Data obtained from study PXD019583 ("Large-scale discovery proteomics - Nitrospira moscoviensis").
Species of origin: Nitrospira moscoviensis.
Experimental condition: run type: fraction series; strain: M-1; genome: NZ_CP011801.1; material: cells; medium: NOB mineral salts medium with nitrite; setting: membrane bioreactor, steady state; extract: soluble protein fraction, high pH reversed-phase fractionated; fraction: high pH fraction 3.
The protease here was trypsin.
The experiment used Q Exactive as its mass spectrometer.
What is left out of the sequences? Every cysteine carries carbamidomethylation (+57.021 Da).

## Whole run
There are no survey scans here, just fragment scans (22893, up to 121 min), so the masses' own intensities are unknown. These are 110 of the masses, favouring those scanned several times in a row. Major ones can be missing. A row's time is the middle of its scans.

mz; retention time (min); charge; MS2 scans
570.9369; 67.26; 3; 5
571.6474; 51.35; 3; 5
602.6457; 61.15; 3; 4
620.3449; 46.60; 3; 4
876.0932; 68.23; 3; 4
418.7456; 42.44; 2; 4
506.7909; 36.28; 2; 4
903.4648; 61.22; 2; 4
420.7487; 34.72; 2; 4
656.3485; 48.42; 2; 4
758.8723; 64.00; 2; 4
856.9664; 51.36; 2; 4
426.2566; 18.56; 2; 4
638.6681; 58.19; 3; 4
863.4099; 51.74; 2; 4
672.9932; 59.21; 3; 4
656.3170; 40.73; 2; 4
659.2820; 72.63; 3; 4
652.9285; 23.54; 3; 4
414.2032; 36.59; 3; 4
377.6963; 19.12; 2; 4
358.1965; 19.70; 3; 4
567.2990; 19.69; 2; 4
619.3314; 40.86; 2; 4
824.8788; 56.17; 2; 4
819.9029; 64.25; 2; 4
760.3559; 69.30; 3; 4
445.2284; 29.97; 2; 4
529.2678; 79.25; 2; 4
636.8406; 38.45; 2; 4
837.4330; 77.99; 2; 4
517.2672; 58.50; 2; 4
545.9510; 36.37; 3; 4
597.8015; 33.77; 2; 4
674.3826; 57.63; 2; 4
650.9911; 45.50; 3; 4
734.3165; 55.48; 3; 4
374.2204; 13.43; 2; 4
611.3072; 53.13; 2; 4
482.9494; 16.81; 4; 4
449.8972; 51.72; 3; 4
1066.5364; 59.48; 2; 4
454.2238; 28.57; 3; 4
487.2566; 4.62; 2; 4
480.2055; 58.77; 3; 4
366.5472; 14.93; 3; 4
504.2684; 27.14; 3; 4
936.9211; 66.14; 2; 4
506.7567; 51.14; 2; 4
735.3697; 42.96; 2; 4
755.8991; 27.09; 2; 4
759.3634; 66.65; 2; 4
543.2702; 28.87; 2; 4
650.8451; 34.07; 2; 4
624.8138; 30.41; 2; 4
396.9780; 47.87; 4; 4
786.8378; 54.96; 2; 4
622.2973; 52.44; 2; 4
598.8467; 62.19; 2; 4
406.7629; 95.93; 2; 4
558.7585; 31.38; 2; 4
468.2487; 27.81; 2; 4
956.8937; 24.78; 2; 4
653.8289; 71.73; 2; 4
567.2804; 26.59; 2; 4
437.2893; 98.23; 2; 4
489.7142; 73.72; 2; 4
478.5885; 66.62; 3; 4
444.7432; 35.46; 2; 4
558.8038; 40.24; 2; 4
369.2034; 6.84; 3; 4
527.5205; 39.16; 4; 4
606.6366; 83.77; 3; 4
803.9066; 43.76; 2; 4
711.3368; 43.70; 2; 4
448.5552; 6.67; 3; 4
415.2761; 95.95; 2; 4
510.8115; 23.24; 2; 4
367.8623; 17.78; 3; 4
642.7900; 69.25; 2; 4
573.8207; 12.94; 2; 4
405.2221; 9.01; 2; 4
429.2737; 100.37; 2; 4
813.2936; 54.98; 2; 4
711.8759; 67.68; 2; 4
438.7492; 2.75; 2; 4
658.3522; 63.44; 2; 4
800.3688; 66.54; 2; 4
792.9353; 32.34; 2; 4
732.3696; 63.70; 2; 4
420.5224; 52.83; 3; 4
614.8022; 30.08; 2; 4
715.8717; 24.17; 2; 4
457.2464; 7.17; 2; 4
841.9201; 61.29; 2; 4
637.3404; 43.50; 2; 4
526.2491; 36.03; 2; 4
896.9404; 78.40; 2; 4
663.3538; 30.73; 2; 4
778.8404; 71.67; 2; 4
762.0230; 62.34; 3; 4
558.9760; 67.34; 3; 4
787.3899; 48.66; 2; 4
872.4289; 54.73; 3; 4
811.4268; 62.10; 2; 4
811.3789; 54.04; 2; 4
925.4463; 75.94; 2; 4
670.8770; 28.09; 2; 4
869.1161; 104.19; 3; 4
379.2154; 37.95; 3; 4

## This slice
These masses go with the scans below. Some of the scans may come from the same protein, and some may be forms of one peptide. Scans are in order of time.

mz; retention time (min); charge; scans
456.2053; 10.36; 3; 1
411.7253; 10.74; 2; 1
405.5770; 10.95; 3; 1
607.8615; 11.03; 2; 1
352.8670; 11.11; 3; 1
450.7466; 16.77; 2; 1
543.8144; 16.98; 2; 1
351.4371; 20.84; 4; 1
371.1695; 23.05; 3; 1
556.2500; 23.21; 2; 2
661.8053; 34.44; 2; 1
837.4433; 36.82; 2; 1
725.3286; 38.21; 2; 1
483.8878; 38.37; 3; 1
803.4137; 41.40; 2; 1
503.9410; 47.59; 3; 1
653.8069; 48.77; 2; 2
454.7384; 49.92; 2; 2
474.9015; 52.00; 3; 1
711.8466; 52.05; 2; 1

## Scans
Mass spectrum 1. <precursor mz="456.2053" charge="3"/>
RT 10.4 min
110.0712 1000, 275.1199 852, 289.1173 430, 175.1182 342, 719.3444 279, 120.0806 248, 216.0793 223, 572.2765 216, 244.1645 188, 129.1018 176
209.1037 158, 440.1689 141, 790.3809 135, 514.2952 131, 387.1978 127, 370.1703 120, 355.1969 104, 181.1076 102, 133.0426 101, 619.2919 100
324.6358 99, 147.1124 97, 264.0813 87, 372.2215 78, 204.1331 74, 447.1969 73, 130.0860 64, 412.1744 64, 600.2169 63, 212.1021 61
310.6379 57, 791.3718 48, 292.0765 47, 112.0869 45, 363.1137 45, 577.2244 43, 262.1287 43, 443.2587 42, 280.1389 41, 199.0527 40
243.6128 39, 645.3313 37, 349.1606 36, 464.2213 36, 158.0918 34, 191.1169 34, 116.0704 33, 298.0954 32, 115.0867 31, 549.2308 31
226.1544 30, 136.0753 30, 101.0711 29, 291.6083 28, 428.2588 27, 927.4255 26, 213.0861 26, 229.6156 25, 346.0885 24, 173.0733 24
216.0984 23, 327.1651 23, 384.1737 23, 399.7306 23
Assignment: HAACHAFGQPDR [99%]
Peak annotations:
* 110.0712 = imm. H
* 289.1173 = b5 2+
* 175.1182 = y1
* 719.3444 = y6
* 120.0806 = imm. F
* 572.2765 = y5
* 209.1037 = b2
* 440.1689 = b4
* 790.3809 = y7
* 387.1978 = y3
* 370.1703 = y3-NH3
* 181.1076 = a2
* 133.0426 = imm. C(cam)
* 324.6358 = b6 2+
* 412.1744 = a4
* 112.0869 = imm. R-NH3
* 577.2244 = b5
* 262.1287 = b3-H2O
* 280.1389 = b3
* 464.2213 = y8 2+
* 158.0918 = y1-NH3
* 298.0954 = int CH
* 549.2308 = a5
* 101.0711 = imm. Q
* 213.0861 = int PD

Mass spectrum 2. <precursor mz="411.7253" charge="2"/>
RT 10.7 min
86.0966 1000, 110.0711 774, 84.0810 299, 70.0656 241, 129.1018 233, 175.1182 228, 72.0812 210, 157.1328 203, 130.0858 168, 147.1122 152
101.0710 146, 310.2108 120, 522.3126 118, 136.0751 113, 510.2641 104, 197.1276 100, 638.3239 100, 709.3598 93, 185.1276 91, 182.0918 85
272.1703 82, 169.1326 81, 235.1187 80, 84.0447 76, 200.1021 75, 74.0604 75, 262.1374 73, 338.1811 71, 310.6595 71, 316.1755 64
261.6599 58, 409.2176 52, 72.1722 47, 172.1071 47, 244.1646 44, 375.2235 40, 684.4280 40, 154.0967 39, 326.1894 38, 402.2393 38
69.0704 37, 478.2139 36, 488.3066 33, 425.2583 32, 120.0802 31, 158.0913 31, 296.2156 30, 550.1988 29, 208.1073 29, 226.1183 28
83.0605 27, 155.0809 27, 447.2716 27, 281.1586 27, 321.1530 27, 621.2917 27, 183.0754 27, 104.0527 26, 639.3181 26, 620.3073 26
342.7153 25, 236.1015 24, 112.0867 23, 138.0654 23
Assignment: IAQTAYR [99%]
Peak annotations:
* 86.0966 = imm. L/I
* 175.1182 = y1
* 157.1328 = a2
* 101.0710 = imm. Q
* 136.0751 = imm. Y
* 510.2641 = y4
* 638.3239 = y5
* 709.3598 = y6
* 185.1276 = b2
* 84.0447 = imm. Q-NH3
* 74.0604 = imm. T
* 338.1811 = y2
* 310.6595 = y5-H2O 2+
* 409.2176 = y3
* 158.0913 = y1-NH3
* 321.1530 = y2-NH3
* 621.2917 = y5-NH3
* 620.3073 = y5-H2O
* 112.0867 = imm. R-NH3
Apparently also in the isolation window: HPVLIDK (2+), giving y1 147.1122, b2 235.1187, y2 262.1374, y3 375.2235, b4 447.2716, y4 488.3066, y6 684.4280

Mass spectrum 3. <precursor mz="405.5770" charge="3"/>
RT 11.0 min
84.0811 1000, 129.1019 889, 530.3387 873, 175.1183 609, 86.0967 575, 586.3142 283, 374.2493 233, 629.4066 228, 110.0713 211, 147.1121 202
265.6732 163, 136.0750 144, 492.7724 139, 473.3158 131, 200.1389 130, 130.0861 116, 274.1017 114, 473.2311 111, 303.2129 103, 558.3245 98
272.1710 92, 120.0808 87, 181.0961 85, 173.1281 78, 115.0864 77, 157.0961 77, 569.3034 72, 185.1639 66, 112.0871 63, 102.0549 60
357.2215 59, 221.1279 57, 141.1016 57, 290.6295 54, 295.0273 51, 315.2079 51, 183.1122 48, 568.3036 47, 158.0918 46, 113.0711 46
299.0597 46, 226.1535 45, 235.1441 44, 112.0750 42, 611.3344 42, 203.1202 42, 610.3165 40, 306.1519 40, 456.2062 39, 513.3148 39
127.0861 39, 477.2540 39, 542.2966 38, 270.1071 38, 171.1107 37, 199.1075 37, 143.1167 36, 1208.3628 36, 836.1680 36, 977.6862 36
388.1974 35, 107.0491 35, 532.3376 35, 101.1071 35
Assignment: KASEGLVGVAKR [99%]
Peak annotations:
* 84.0811 = imm. K-NH3
* 129.1019 = int VG-CO
* 530.3387 = y5
* 175.1183 = y1
* 86.0967 = imm. L/I
* 586.3142 = b6
* 374.2493 = y3
* 629.4066 = y6
* 265.6732 = y5 2+
* 473.3158 = y4
* 200.1389 = b2
* 274.1017 = int SEG
* 473.2311 = b5
* 303.2129 = y2
* 558.3245 = a6
* 157.0961 = int VG
* 112.0871 = imm. R-NH3
* 102.0549 = imm. E
* 357.2215 = y3-NH3
* 315.2079 = y6 2+
* 183.1122 = b2-NH3
* 568.3036 = b6-H2O
* 158.0918 = y1-NH3
* 456.2062 = b5-NH3
* 513.3148 = y5-NH3
* 171.1107 = int GL
* 143.1167 = int GL-CO
* 101.1071 = a1

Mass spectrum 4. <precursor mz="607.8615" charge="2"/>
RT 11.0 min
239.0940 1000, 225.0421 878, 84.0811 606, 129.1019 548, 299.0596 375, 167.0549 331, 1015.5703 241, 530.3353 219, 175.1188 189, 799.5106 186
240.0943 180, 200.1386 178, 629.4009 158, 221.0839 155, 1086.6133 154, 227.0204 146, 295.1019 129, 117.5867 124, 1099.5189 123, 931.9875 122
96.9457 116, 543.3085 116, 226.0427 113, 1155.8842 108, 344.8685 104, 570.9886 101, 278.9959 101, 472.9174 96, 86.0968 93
Same neutral mass as scan 3, at another charge and at about the same time. Recurring here: scan 3's b2, y1, y5 and y6.
Assignment: KASEGLVGVAKR [99%]
Peak annotations:
* 84.0811 = imm. K-NH3
* 1015.5703 = y10
* 530.3353 = y5
* 175.1188 = y1
* 799.5106 = y8
* 200.1386 = b2
* 629.4009 = y6
* 1086.6133 = y11
* 86.0968 = imm. L/I

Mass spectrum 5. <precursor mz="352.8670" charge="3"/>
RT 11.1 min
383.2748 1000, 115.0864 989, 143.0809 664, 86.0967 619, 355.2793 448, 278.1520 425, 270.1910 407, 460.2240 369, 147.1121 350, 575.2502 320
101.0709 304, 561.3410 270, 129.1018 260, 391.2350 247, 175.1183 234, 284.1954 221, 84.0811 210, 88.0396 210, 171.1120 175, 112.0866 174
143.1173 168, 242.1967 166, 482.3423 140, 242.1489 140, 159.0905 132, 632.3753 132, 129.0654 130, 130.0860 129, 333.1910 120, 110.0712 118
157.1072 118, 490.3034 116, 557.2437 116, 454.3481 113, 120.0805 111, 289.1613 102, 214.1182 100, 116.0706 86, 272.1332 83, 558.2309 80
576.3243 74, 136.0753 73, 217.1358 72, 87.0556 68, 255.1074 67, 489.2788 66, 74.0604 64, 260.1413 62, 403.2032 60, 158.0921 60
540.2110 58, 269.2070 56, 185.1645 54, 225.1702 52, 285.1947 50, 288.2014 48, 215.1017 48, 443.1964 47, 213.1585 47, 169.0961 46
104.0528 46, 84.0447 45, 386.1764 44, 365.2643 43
Assignment: RILVDGNNR [99%]
Peak annotations:
* 383.2748 = b3
* 86.0967 = imm. L/I
* 355.2793 = a3
* 270.1910 = b2
* 460.2240 = y4
* 575.2502 = y5
* 175.1183 = y1
* 88.0396 = imm. D
* 112.0866 = imm. R-NH3
* 242.1967 = a2
* 482.3423 = b4
* 157.1072 = y1-H2O
* 557.2437 = y5-H2O
* 454.3481 = a4
* 289.1613 = y2
* 272.1332 = y2-NH3
* 87.0556 = imm. N
* 403.2032 = y3
* 158.0921 = y1-NH3
* 443.1964 = y4-NH3
* 386.1764 = y3-NH3
* 365.2643 = b3-H2O
Apparently also in the isolation window: AAAVIMK (2+), giving b2 143.0809, y1 147.1121, b3 214.1182, y2 278.1520, y3 391.2350, y4 490.3034, y5 561.3410, y6 632.3753

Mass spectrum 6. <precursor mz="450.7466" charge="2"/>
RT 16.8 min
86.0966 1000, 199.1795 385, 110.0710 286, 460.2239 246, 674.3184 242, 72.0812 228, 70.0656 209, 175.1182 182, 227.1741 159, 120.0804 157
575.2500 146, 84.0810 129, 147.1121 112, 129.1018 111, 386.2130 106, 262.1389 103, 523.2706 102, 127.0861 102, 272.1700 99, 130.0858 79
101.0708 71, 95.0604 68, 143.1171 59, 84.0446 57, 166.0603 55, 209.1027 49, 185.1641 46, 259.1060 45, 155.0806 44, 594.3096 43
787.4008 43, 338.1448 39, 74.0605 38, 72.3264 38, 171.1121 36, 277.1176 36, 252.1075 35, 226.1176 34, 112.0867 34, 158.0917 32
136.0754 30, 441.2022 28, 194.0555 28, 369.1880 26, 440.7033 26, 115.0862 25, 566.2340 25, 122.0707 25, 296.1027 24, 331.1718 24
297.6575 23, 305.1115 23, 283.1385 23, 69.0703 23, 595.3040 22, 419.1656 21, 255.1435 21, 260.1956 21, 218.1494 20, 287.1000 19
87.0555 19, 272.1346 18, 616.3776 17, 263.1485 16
Against scan 5, this peptide measures about 156.10 Da lighter. Recurring here: that scan's y1, y4 and y5. Shifted by that mass: scan 5's b3 to 227.1741 (b2 here).
Assignment: ILVDGNNR [99%]
Peak annotations:
* 86.0966 = imm. L/I
* 199.1795 = a2
* 460.2239 = y4
* 674.3184 = y6
* 72.0812 = imm. V
* 175.1182 = y1
* 227.1741 = b2
* 575.2500 = y5
* 787.4008 = y7
* 112.0867 = imm. R-NH3
* 158.0917 = y1-NH3
* 595.3040 = b6-NH3
* 87.0555 = imm. N
* 272.1346 = y2-NH3

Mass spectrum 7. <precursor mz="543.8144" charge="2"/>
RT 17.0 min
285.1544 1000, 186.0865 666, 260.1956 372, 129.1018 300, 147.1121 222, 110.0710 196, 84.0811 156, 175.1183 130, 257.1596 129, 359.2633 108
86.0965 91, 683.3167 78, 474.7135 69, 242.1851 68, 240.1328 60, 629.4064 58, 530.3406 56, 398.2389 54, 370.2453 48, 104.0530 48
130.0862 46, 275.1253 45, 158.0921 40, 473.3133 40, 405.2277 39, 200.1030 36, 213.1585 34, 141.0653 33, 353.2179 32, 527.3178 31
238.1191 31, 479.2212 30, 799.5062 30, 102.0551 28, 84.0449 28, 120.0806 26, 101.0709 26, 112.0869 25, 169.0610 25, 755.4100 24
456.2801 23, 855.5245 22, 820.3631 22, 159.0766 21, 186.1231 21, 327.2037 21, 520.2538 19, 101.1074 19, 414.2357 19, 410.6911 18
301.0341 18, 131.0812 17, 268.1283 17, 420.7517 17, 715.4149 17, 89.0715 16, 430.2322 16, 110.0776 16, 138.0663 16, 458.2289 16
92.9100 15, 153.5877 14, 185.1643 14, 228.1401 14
Against scan 4, this peptide measures about 128.09 Da lighter. Recurring here: that scan's y1, y5, y6 and y8.
Assignment: ASEGLVGVAKR [90%]
Peak annotations:
* 84.0811 = imm. K-NH3
* 175.1183 = y1
* 257.1596 = y5-NH3 2+
* 86.0965 = imm. L/I
* 629.4064 = y6
* 530.3406 = y5
* 158.0921 = y1-NH3
* 473.3133 = y4
* 141.0653 = b2-H2O
* 799.5062 = y8
* 102.0551 = imm. E
* 84.0449 = imm. E-H2O
* 112.0869 = imm. R-NH3
* 159.0766 = b2
* 101.1074 = imm. K
* 131.0812 = a2
* 458.2289 = b5

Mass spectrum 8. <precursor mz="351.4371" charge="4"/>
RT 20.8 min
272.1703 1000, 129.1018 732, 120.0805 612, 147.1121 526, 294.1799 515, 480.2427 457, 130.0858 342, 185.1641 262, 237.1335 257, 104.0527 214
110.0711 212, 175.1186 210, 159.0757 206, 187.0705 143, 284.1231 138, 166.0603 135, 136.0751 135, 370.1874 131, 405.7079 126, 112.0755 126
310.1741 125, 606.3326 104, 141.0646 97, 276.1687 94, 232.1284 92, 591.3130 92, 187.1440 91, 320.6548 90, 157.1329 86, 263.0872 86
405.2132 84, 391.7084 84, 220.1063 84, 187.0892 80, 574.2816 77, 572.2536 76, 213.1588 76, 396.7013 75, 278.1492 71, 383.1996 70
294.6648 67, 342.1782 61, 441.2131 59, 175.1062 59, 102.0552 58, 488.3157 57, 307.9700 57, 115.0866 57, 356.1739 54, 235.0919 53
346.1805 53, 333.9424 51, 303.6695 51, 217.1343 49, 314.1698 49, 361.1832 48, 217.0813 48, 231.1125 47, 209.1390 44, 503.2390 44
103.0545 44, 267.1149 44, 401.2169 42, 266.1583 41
Assignment: VHKGTTDAIGEFK [99%]
Peak annotations:
* 129.1018 = y1-H2O
* 120.0805 = imm. F
* 147.1121 = y1
* 294.1799 = y2
* 480.2427 = y4
* 130.0858 = y1-NH3
* 237.1335 = b2
* 110.0711 = imm. H
* 370.1874 = b7 2+
* 405.7079 = b8 2+
* 606.3326 = b6-H2O
* 276.1687 = y2-H2O
* 405.2132 = y3-H2O
* 396.7013 = b8-H2O 2+
* 175.1062 = b5 3+
* 102.0552 = imm. E
* 303.6695 = b6-H2O 2+
* 361.1832 = b7-H2O 2+
* 209.1390 = a2

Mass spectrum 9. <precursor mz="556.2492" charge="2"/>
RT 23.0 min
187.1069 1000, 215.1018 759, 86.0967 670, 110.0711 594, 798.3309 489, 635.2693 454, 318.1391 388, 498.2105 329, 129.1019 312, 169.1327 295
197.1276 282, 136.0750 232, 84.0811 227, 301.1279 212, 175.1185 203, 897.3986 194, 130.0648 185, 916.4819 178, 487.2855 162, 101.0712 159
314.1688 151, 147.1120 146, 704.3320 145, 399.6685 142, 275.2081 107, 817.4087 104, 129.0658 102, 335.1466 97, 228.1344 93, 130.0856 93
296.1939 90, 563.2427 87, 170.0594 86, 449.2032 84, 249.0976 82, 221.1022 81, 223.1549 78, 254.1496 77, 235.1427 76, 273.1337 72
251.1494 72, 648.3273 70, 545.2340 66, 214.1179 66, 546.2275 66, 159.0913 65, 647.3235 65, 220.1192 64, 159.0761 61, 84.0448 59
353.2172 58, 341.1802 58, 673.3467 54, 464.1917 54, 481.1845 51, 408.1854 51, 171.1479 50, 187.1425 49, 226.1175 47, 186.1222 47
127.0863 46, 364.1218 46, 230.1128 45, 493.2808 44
Assignment: DVVYHYCR [99%]
Peak annotations:
* 187.1069 = a2
* 215.1018 = b2
* 110.0711 = imm. H
* 798.3309 = y5
* 635.2693 = y4
* 318.1391 = y4 2+
* 498.2105 = y3
* 136.0750 = imm. Y
* 301.1279 = int YH
* 175.1185 = y1
* 897.3986 = y6
* 314.1688 = b3
* 399.6685 = y5 2+
* 335.1466 = y2
* 449.2032 = y6 2+
* 273.1337 = int YH-CO
* 464.1917 = int YHY
* 481.1845 = y3-NH3

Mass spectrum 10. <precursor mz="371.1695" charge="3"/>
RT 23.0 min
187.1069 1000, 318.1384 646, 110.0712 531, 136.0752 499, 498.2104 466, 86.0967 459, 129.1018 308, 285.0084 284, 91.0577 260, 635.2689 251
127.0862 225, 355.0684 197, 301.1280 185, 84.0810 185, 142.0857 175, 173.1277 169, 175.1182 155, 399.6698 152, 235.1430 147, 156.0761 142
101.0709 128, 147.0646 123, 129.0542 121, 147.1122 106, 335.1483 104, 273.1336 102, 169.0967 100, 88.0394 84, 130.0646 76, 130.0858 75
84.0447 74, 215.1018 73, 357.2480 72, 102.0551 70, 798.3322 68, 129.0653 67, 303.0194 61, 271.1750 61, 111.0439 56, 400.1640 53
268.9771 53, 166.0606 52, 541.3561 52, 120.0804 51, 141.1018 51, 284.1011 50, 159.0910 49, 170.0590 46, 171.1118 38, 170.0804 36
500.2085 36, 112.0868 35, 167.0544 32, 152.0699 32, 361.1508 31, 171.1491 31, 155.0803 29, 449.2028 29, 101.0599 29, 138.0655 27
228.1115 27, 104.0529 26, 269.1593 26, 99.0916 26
Same neutral mass as scan 9, in a different charge state and at about the same time. The peaks in common include scan 9's y1, y2, y3, y4, y4 2+, y5, y5 2+ and y6 2+.
Assignment: DVVYHYCR [99%]
Peak annotations:
* 187.1069 = a2
* 318.1384 = y4 2+
* 110.0712 = imm. H
* 136.0752 = imm. Y
* 498.2104 = y3
* 635.2689 = y4
* 301.1280 = int YH
* 175.1182 = y1
* 399.6698 = y5 2+
* 335.1483 = y2
* 273.1336 = int YH-CO
* 88.0394 = a1
* 215.1018 = b2
* 798.3322 = y5
* 112.0868 = imm. R-NH3
* 449.2028 = y6 2+

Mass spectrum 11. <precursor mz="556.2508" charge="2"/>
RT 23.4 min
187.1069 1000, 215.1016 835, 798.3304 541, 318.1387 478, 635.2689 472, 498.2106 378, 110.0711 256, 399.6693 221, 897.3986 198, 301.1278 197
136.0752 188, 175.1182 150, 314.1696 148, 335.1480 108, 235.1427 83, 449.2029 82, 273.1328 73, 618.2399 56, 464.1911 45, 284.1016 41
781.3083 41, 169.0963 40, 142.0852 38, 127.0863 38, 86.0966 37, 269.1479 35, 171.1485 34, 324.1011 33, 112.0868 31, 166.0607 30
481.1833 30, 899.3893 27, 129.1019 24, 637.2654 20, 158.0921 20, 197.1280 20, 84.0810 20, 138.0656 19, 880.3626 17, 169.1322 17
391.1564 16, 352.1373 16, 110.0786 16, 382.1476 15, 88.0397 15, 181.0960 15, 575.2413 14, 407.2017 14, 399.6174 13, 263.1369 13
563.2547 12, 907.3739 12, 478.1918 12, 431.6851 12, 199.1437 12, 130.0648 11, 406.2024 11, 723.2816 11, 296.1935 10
The same neutral mass as scan 10, in a different charge state and at about the same time. Shared peaks include that scan's y1, y2, y3, y4, y4 2+, y5, y5 2+ and y6 2+.
Assignment: DVVYHYCR [99%]
Peak annotations:
* 187.1069 = a2
* 215.1016 = b2
* 798.3304 = y5
* 318.1387 = y4 2+
* 635.2689 = y4
* 498.2106 = y3
* 110.0711 = imm. H
* 399.6693 = y5 2+
* 897.3986 = y6
* 301.1278 = int YH
* 136.0752 = imm. Y
* 175.1182 = y1
* 314.1696 = b3
* 335.1480 = y2
* 235.1427 = int VY-CO
* 449.2029 = y6 2+
* 273.1328 = int YH-CO
* 618.2399 = y4-NH3
* 464.1911 = int YHY
* 781.3083 = y5-NH3
* 171.1485 = int VV-CO
* 324.1011 = int YC
* 112.0868 = imm. R-NH3
* 481.1833 = y3-NH3
* 158.0921 = y1-NH3
* 391.1564 = y5-NH3 2+
* 88.0397 = a1
* 263.1369 = int VY
* 563.2547 = int VYHY
* 199.1437 = int VV

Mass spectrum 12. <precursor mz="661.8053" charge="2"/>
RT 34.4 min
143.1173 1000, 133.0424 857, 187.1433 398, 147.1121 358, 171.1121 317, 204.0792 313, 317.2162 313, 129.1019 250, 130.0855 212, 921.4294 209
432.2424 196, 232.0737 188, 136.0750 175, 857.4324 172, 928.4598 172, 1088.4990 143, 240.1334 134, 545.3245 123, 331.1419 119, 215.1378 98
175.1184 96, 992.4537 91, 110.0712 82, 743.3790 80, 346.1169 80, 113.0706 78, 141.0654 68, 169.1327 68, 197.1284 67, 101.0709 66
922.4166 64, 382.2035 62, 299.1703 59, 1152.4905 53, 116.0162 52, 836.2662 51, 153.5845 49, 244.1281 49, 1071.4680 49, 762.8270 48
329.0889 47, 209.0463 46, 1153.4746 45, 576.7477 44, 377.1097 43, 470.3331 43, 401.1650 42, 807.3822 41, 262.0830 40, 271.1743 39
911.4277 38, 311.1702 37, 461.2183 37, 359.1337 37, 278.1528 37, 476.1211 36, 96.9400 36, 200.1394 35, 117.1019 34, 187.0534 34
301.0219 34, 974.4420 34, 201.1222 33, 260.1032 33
Assignment: AVCANM(+15.99)DLDGIK [99%]
Peak annotations:
* 143.1173 = a2
* 133.0424 = imm. C(cam)
* 147.1121 = y1
* 171.1121 = b2
* 317.2162 = y3
* 129.1019 = y1-H2O
* 130.0855 = y1-NH3
* 921.4294 = y8
* 432.2424 = y4
* 857.4324 = y8-CH4SO
* 1088.4990 = y10-CH4SO
* 545.3245 = y5
* 331.1419 = b3
* 992.4537 = y9
* 346.1169 = int CAN
* 1152.4905 = y10
* 576.7477 = y10 2+
* 377.1097 = int NM(+15.99)D
* 401.1650 = int DLDG
* 807.3822 = y7
* 461.2183 = y8 2+
* 974.4420 = y9-H2O

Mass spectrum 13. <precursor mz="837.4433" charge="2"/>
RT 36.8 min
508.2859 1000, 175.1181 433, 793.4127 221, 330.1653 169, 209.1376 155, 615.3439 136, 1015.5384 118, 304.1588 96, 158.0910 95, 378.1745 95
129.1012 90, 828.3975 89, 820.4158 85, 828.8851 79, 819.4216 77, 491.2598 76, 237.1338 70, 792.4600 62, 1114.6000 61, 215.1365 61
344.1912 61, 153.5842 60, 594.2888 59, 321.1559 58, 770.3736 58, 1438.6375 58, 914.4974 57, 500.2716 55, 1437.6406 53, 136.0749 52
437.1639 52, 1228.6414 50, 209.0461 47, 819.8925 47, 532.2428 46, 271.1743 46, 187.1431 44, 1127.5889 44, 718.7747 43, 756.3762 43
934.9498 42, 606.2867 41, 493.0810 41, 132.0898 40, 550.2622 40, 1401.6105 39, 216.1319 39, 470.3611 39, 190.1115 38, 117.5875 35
Assignment: no peptide assigned

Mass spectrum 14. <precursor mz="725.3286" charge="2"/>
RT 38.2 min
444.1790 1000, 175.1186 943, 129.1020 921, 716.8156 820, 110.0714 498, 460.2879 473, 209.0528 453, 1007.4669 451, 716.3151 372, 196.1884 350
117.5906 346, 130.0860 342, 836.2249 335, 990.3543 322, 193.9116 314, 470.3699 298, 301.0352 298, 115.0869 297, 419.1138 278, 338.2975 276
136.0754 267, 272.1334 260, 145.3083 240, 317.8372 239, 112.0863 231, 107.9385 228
Assignment: RDGDWCAEVVSR [90%]
Peak annotations:
* 444.1790 = b4
* 175.1186 = y1
* 716.8156 = precursor-NH3 2+
* 460.2879 = y4
* 716.3151 = precursor-H2O 2+
* 990.3543 = b8
* 272.1334 = b2
* 112.0863 = imm. R-NH3

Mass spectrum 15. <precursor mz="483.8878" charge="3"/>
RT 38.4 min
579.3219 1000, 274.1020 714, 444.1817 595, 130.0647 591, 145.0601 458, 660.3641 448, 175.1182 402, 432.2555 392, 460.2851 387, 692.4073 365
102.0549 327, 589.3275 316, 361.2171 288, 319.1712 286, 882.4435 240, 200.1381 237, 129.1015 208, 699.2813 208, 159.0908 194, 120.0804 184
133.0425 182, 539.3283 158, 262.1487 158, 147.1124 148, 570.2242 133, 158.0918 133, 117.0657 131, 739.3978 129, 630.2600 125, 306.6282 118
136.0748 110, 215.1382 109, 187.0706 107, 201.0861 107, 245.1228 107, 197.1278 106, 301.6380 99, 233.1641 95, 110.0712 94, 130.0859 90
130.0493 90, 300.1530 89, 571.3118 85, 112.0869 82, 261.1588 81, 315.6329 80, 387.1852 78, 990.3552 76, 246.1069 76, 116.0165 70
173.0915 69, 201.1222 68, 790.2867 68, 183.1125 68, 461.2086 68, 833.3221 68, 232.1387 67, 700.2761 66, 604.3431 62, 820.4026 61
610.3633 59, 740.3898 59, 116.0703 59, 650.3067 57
The same neutral mass as scan 14, at another charge and at about the same time. Recurring here: scan 14's b4, y1 and y4.
Assignment: RDGDWCAEVVSR [99%]
Peak annotations:
* 444.1817 = b4
* 660.3641 = y6
* 175.1182 = y1
* 460.2851 = y4
* 102.0549 = imm. E
* 589.3275 = y5
* 361.2171 = y3
* 159.0908 = imm. W
* 133.0425 = imm. C(cam)
* 262.1487 = y2
* 158.0918 = y1-NH3
* 630.2600 = b5
* 306.6282 = b5-H2O 2+
* 245.1228 = y2-NH3
* 300.1530 = int AEV
* 571.3118 = y5-H2O
* 112.0869 = imm. R-NH3
* 315.6329 = b5 2+
* 790.2867 = b6
Apparently also in the isolation window: SGEIFLSGR (2+), giving b2 145.0601, y2 232.1387, b3 274.1020, y3 319.1712, b4 387.1852, y4 432.2555, y5 579.3219, y6 692.4073

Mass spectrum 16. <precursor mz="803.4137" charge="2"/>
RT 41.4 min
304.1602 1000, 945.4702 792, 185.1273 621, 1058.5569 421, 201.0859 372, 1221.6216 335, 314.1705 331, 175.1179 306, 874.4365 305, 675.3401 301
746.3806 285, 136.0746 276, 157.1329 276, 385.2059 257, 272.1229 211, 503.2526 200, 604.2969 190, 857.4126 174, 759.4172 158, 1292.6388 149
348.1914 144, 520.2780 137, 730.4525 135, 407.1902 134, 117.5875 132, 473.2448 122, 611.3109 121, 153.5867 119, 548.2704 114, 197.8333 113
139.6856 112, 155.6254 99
Assignment: LAEAYLAQAAGKDER [99%]
Peak annotations:
* 304.1602 = y2
* 945.4702 = y9
* 185.1273 = b2
* 1058.5569 = y10
* 201.0859 = int AE
* 1221.6216 = y11
* 314.1705 = b3
* 175.1179 = y1
* 874.4365 = y8
* 675.3401 = y6
* 746.3806 = y7
* 136.0746 = imm. Y
* 157.1329 = a2
* 385.2059 = b4
* 272.1229 = int AEA
* 604.2969 = y5
* 857.4126 = y8-NH3
* 1292.6388 = y12
* 348.1914 = int AYL
* 520.2780 = a5
* 473.2448 = y9 2+
* 611.3109 = y11 2+
* 548.2704 = b5

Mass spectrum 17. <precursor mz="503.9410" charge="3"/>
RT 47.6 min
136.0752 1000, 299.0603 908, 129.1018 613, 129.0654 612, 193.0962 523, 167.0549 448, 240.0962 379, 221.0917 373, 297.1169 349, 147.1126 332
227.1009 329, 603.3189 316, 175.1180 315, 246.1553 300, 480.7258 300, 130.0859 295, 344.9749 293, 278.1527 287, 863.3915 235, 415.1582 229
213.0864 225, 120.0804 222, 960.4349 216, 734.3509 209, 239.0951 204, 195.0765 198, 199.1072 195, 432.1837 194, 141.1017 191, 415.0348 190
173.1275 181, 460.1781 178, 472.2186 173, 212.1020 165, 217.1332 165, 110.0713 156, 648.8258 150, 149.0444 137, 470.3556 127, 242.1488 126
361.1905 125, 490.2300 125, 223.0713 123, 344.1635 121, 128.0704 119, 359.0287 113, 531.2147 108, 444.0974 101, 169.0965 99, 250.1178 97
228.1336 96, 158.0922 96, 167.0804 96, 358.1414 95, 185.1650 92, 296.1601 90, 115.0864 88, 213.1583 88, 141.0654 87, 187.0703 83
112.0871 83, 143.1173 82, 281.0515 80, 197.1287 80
Assignment: no reliable match

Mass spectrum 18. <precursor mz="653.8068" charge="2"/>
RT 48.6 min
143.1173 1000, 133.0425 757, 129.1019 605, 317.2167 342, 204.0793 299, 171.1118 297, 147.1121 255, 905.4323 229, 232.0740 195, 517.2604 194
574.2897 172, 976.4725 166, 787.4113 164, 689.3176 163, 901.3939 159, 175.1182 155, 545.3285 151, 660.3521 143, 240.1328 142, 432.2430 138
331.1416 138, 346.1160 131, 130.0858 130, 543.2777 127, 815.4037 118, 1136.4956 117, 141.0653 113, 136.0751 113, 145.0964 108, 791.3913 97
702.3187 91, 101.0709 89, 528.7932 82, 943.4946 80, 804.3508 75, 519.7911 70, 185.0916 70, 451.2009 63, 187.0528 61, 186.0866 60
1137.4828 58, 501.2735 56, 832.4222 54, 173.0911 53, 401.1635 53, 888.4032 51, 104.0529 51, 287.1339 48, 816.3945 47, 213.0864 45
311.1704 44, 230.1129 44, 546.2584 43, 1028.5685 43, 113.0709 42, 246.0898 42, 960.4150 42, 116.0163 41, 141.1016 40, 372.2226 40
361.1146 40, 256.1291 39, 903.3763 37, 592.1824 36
Relative to scan 12, the neutral mass is about 16.00 Da lighter. Recurring here: that scan's b2, b3, y1, y3, y4 and y5. Shifted by that mass: that scan's y7 to 791.3913, y8 to 905.4323, y9 to 976.4725, y10 to 1136.4956.
Assignment: AVCANMDLDGIK [99%]
Peak annotations:
* 143.1173 = a2
* 133.0425 = imm. C(cam)
* 129.1019 = y1-H2O
* 317.2167 = y3
* 171.1118 = b2
* 147.1121 = y1
* 905.4323 = y8
* 976.4725 = y9
* 545.3285 = y5
* 660.3521 = y6
* 432.2430 = y4
* 331.1416 = b3
* 346.1160 = int CAN
* 130.0858 = y1-NH3
* 1136.4956 = y10
* 791.3913 = y7
* 401.1635 = int DLDG
* 888.4032 = y8-NH3
* 104.0529 = imm. M
* 361.1146 = int NMD

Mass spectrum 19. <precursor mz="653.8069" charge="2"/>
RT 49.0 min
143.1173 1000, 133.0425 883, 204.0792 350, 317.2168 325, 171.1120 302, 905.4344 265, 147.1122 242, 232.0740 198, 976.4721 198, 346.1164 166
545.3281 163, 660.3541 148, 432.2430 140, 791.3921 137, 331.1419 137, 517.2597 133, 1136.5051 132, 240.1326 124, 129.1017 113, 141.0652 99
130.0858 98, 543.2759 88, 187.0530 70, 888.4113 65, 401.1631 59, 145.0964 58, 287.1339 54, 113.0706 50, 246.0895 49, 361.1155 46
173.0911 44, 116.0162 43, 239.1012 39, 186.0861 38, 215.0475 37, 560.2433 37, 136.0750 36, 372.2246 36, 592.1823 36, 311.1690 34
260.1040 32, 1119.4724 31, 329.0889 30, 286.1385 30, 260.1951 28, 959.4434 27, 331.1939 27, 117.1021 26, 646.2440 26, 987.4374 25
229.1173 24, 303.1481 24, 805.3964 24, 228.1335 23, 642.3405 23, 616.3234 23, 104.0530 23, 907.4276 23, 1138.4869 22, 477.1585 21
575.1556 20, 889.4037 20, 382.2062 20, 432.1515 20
The same precursor as scan 18 and at about the same time. Shared peaks include that scan's y3, y4, y5, y6, y7, y8, y9 and y10.
Assignment: AVCANMDLDGIK [99%]
Peak annotations:
* 143.1173 = a2
* 133.0425 = imm. C(cam)
* 204.0792 = int CA-CO
* 317.2168 = y3
* 171.1120 = b2
* 905.4344 = y8
* 147.1122 = y1
* 232.0740 = int CA
* 976.4721 = y9
* 346.1164 = int CAN
* 545.3281 = y5
* 660.3541 = y6
* 432.2430 = y4
* 791.3921 = y7
* 331.1419 = b3
* 1136.5051 = y10
* 129.1017 = y1-H2O
* 130.0858 = y1-NH3
* 888.4113 = y8-NH3
* 401.1631 = int DLDG
* 246.0895 = int NM
* 361.1155 = int NMD
* 186.0861 = int AN
* 560.2433 = y10-NH3 2+
* 260.1040 = int VC
* 1119.4724 = y10-NH3
* 286.1385 = int LDG
* 260.1951 = y2
* 959.4434 = y9-NH3
* 229.1173 = int DL
* 303.1481 = a3
* 642.3405 = y6-H2O
* 104.0530 = imm. M
* 477.1585 = int CANM
* 432.1515 = int ANMD

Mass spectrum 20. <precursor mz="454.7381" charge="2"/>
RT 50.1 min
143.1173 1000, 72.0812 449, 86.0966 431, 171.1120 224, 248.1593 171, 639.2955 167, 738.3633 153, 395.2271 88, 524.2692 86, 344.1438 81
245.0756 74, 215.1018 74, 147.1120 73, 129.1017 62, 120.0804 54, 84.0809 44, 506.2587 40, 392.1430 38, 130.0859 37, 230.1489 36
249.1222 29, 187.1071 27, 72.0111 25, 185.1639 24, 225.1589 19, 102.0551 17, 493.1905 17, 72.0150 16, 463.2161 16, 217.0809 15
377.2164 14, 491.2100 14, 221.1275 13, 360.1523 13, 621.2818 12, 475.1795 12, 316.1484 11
Assignment: GLVDEFTK [99%]
Peak annotations:
* 143.1173 = a2
* 72.0812 = imm. V
* 86.0966 = imm. L/I
* 171.1120 = b2
* 248.1593 = y2
* 639.2955 = y5
* 738.3633 = y6
* 395.2271 = y3
* 524.2692 = y4
* 344.1438 = int VDE
* 245.0756 = int DE
* 215.1018 = int VD
* 147.1120 = y1
* 129.1017 = y1-H2O
* 120.0804 = imm. F
* 84.0809 = imm. K-NH3
* 506.2587 = y4-H2O
* 392.1430 = int DEF
* 130.0859 = y1-NH3
* 230.1489 = y2-H2O
* 249.1222 = int FT
* 187.1071 = int VD-CO
* 102.0551 = imm. E
* 493.1905 = int DEFT
* 217.0809 = int DE-CO
* 377.2164 = y3-H2O
* 491.2100 = int VDEF
* 221.1275 = int FT-CO
* 621.2818 = y5-H2O

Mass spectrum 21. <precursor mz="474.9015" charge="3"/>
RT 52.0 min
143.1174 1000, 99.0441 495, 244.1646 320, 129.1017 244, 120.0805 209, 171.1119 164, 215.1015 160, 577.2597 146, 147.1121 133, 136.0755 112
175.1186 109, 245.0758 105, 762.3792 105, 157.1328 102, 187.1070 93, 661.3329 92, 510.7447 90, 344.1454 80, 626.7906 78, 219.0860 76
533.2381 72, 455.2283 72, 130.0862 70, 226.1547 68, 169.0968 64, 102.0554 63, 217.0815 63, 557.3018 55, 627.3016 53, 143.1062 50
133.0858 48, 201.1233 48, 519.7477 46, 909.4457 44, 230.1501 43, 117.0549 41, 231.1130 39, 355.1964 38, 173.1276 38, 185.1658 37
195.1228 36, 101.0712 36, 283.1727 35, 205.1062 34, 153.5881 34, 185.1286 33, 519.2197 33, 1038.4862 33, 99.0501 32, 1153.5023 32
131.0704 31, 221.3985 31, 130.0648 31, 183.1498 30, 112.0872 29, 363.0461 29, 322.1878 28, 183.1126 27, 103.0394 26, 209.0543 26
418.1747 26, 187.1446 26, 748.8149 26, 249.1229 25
Against scan 20, this peptide measures about 514.22 Da heavier. The peaks in common include scan 20's b2 and y1. Moved by the same mass: that scan's y3 to 909.4457 (y7 here), y4 to 1038.4862 (y8 here), y5 to 1153.5023 (y9 here).
Assignment: GLVDEFTKCEPK [99%]
Peak annotations:
* 143.1174 = a2
* 244.1646 = y2
* 129.1017 = y1-H2O
* 120.0805 = imm. F
* 171.1119 = b2
* 215.1015 = int VD
* 577.2597 = y9 2+
* 147.1121 = y1
* 245.0758 = int DE
* 187.1070 = y3 2+
* 661.3329 = y5
* 510.7447 = y8-H2O 2+
* 344.1454 = int VDE
* 626.7906 = y10 2+
* 533.2381 = y4
* 455.2283 = y7 2+
* 130.0862 = y1-NH3
* 226.1547 = y2-H2O
* 102.0554 = imm. E
* 217.0815 = int DE-CO
* 519.7477 = y8 2+
* 909.4457 = y7
* 230.1501 = int TK
* 231.1130 = int FT-H2O
* 355.1964 = y3-H2O
* 519.2197 = int TKCE
* 1038.4862 = y8
* 1153.5023 = y9
* 418.1747 = int KCE
* 249.1229 = int FT

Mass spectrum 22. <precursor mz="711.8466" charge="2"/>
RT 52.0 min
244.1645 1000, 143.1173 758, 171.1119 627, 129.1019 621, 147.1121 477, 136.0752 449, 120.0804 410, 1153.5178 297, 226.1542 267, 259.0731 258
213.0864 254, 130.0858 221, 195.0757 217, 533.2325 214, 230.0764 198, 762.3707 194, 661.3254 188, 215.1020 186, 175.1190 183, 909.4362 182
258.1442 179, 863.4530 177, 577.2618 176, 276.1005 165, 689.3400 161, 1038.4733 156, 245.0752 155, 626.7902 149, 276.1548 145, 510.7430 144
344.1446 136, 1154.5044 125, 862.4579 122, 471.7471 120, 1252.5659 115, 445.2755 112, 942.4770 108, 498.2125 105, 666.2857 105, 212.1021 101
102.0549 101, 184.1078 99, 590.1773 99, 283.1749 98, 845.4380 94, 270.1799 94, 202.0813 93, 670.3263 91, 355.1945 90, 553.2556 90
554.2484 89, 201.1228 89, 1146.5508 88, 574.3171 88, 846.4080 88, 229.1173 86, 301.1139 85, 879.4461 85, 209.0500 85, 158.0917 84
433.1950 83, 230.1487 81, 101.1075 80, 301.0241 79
The same neutral mass as scan 21, at another charge and at about the same time. The peaks in common include scan 21's y1, y2, y4, y7, y8, y9, y9 2+ and y10 2+.
Assignment: GLVDEFTKCEPK [99%]
Peak annotations:
* 244.1645 = y2
* 143.1173 = a2
* 171.1119 = b2
* 129.1019 = y1-H2O
* 147.1121 = y1
* 120.0804 = imm. F
* 1153.5178 = y9
* 226.1542 = y2-H2O
* 130.0858 = y1-NH3
* 533.2325 = y4
* 762.3707 = b7
* 661.3254 = b6
* 215.1020 = int VD
* 909.4362 = y7
* 577.2618 = y9 2+
* 1038.4733 = y8
* 245.0752 = int DE
* 626.7902 = y10 2+
* 510.7430 = y8-H2O 2+
* 344.1446 = int VDE
* 1252.5659 = y10
* 102.0549 = imm. E
* 270.1799 = b3
* 355.1945 = y3-H2O
* 230.1487 = int TK
* 101.1075 = imm. K

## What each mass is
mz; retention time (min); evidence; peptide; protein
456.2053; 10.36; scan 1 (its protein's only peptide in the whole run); HAACHAFGQPDR; sthA (rests on one peptide)
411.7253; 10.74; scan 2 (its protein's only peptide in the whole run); IAQTAYR; N-acetyltransferase, GNAT family (A0A0K2G6T5) (rests on one peptide)
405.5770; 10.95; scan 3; KASEGLVGVAKR; Putative Ferredoxin-NADP(+) reductase (A0A0K2GCC5)
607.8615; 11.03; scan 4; KASEGLVGVAKR; Putative Ferredoxin-NADP(+) reductase (A0A0K2GCC5)
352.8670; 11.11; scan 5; RILVDGNNR; Putative Ferredoxin-NADP(+) reductase (A0A0K2GCC5)
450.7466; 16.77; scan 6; ILVDGNNR; Putative Ferredoxin-NADP(+) reductase (A0A0K2GCC5)
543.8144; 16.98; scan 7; ASEGLVGVAKR; Putative Ferredoxin-NADP(+) reductase (A0A0K2GCC5)
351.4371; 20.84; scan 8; VHKGTTDAIGEFK; Putative Ferredoxin-NADP(+) reductase (A0A0K2GCC5)
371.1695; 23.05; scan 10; DVVYHYCR; Putative Ferredoxin-NADP(+) reductase (A0A0K2GCC5)
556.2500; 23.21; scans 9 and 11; DVVYHYCR; Putative Ferredoxin-NADP(+) reductase (A0A0K2GCC5)
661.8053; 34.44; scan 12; AVCANM(+15.99)DLDGIK; Putative Ferredoxin-NADP(+) reductase (A0A0K2GCC5)
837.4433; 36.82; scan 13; unknown; -
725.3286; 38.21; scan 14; RDGDWCAEVVSR; Putative Ferredoxin-NADP(+) reductase (A0A0K2GCC5)
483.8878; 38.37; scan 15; RDGDWCAEVVSR; Putative Ferredoxin-NADP(+) reductase (A0A0K2GCC5)
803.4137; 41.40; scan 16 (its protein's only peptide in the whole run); LAEAYLAQAAGKDER; Uncharacterized protein (A0A0K2GD21) (rests on one peptide)
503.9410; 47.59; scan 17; unknown; -
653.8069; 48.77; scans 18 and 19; AVCANMDLDGIK; Putative Ferredoxin-NADP(+) reductase (A0A0K2GCC5)
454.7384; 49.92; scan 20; GLVDEFTK; Putative Ferredoxin-NADP(+) reductase (A0A0K2GCC5)
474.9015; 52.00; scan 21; GLVDEFTKCEPK; Putative Ferredoxin-NADP(+) reductase (A0A0K2GCC5)
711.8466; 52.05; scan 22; GLVDEFTKCEPK; Putative Ferredoxin-NADP(+) reductase (A0A0K2GCC5)

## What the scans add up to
- Scans 3, 4, 5, 6, 7, 8, 9, 10, 11, 12, 14, 15, 18, 19, 20, 21 and 22: 10 peptides of Putative Ferredoxin-NADP(+) reductase (NITMOv2_2087, A0A0K2GCC5). These scans cover residues 127-134, 194-205, 228-239, 255-263, 356-378 and 422-434 of its 450 residues.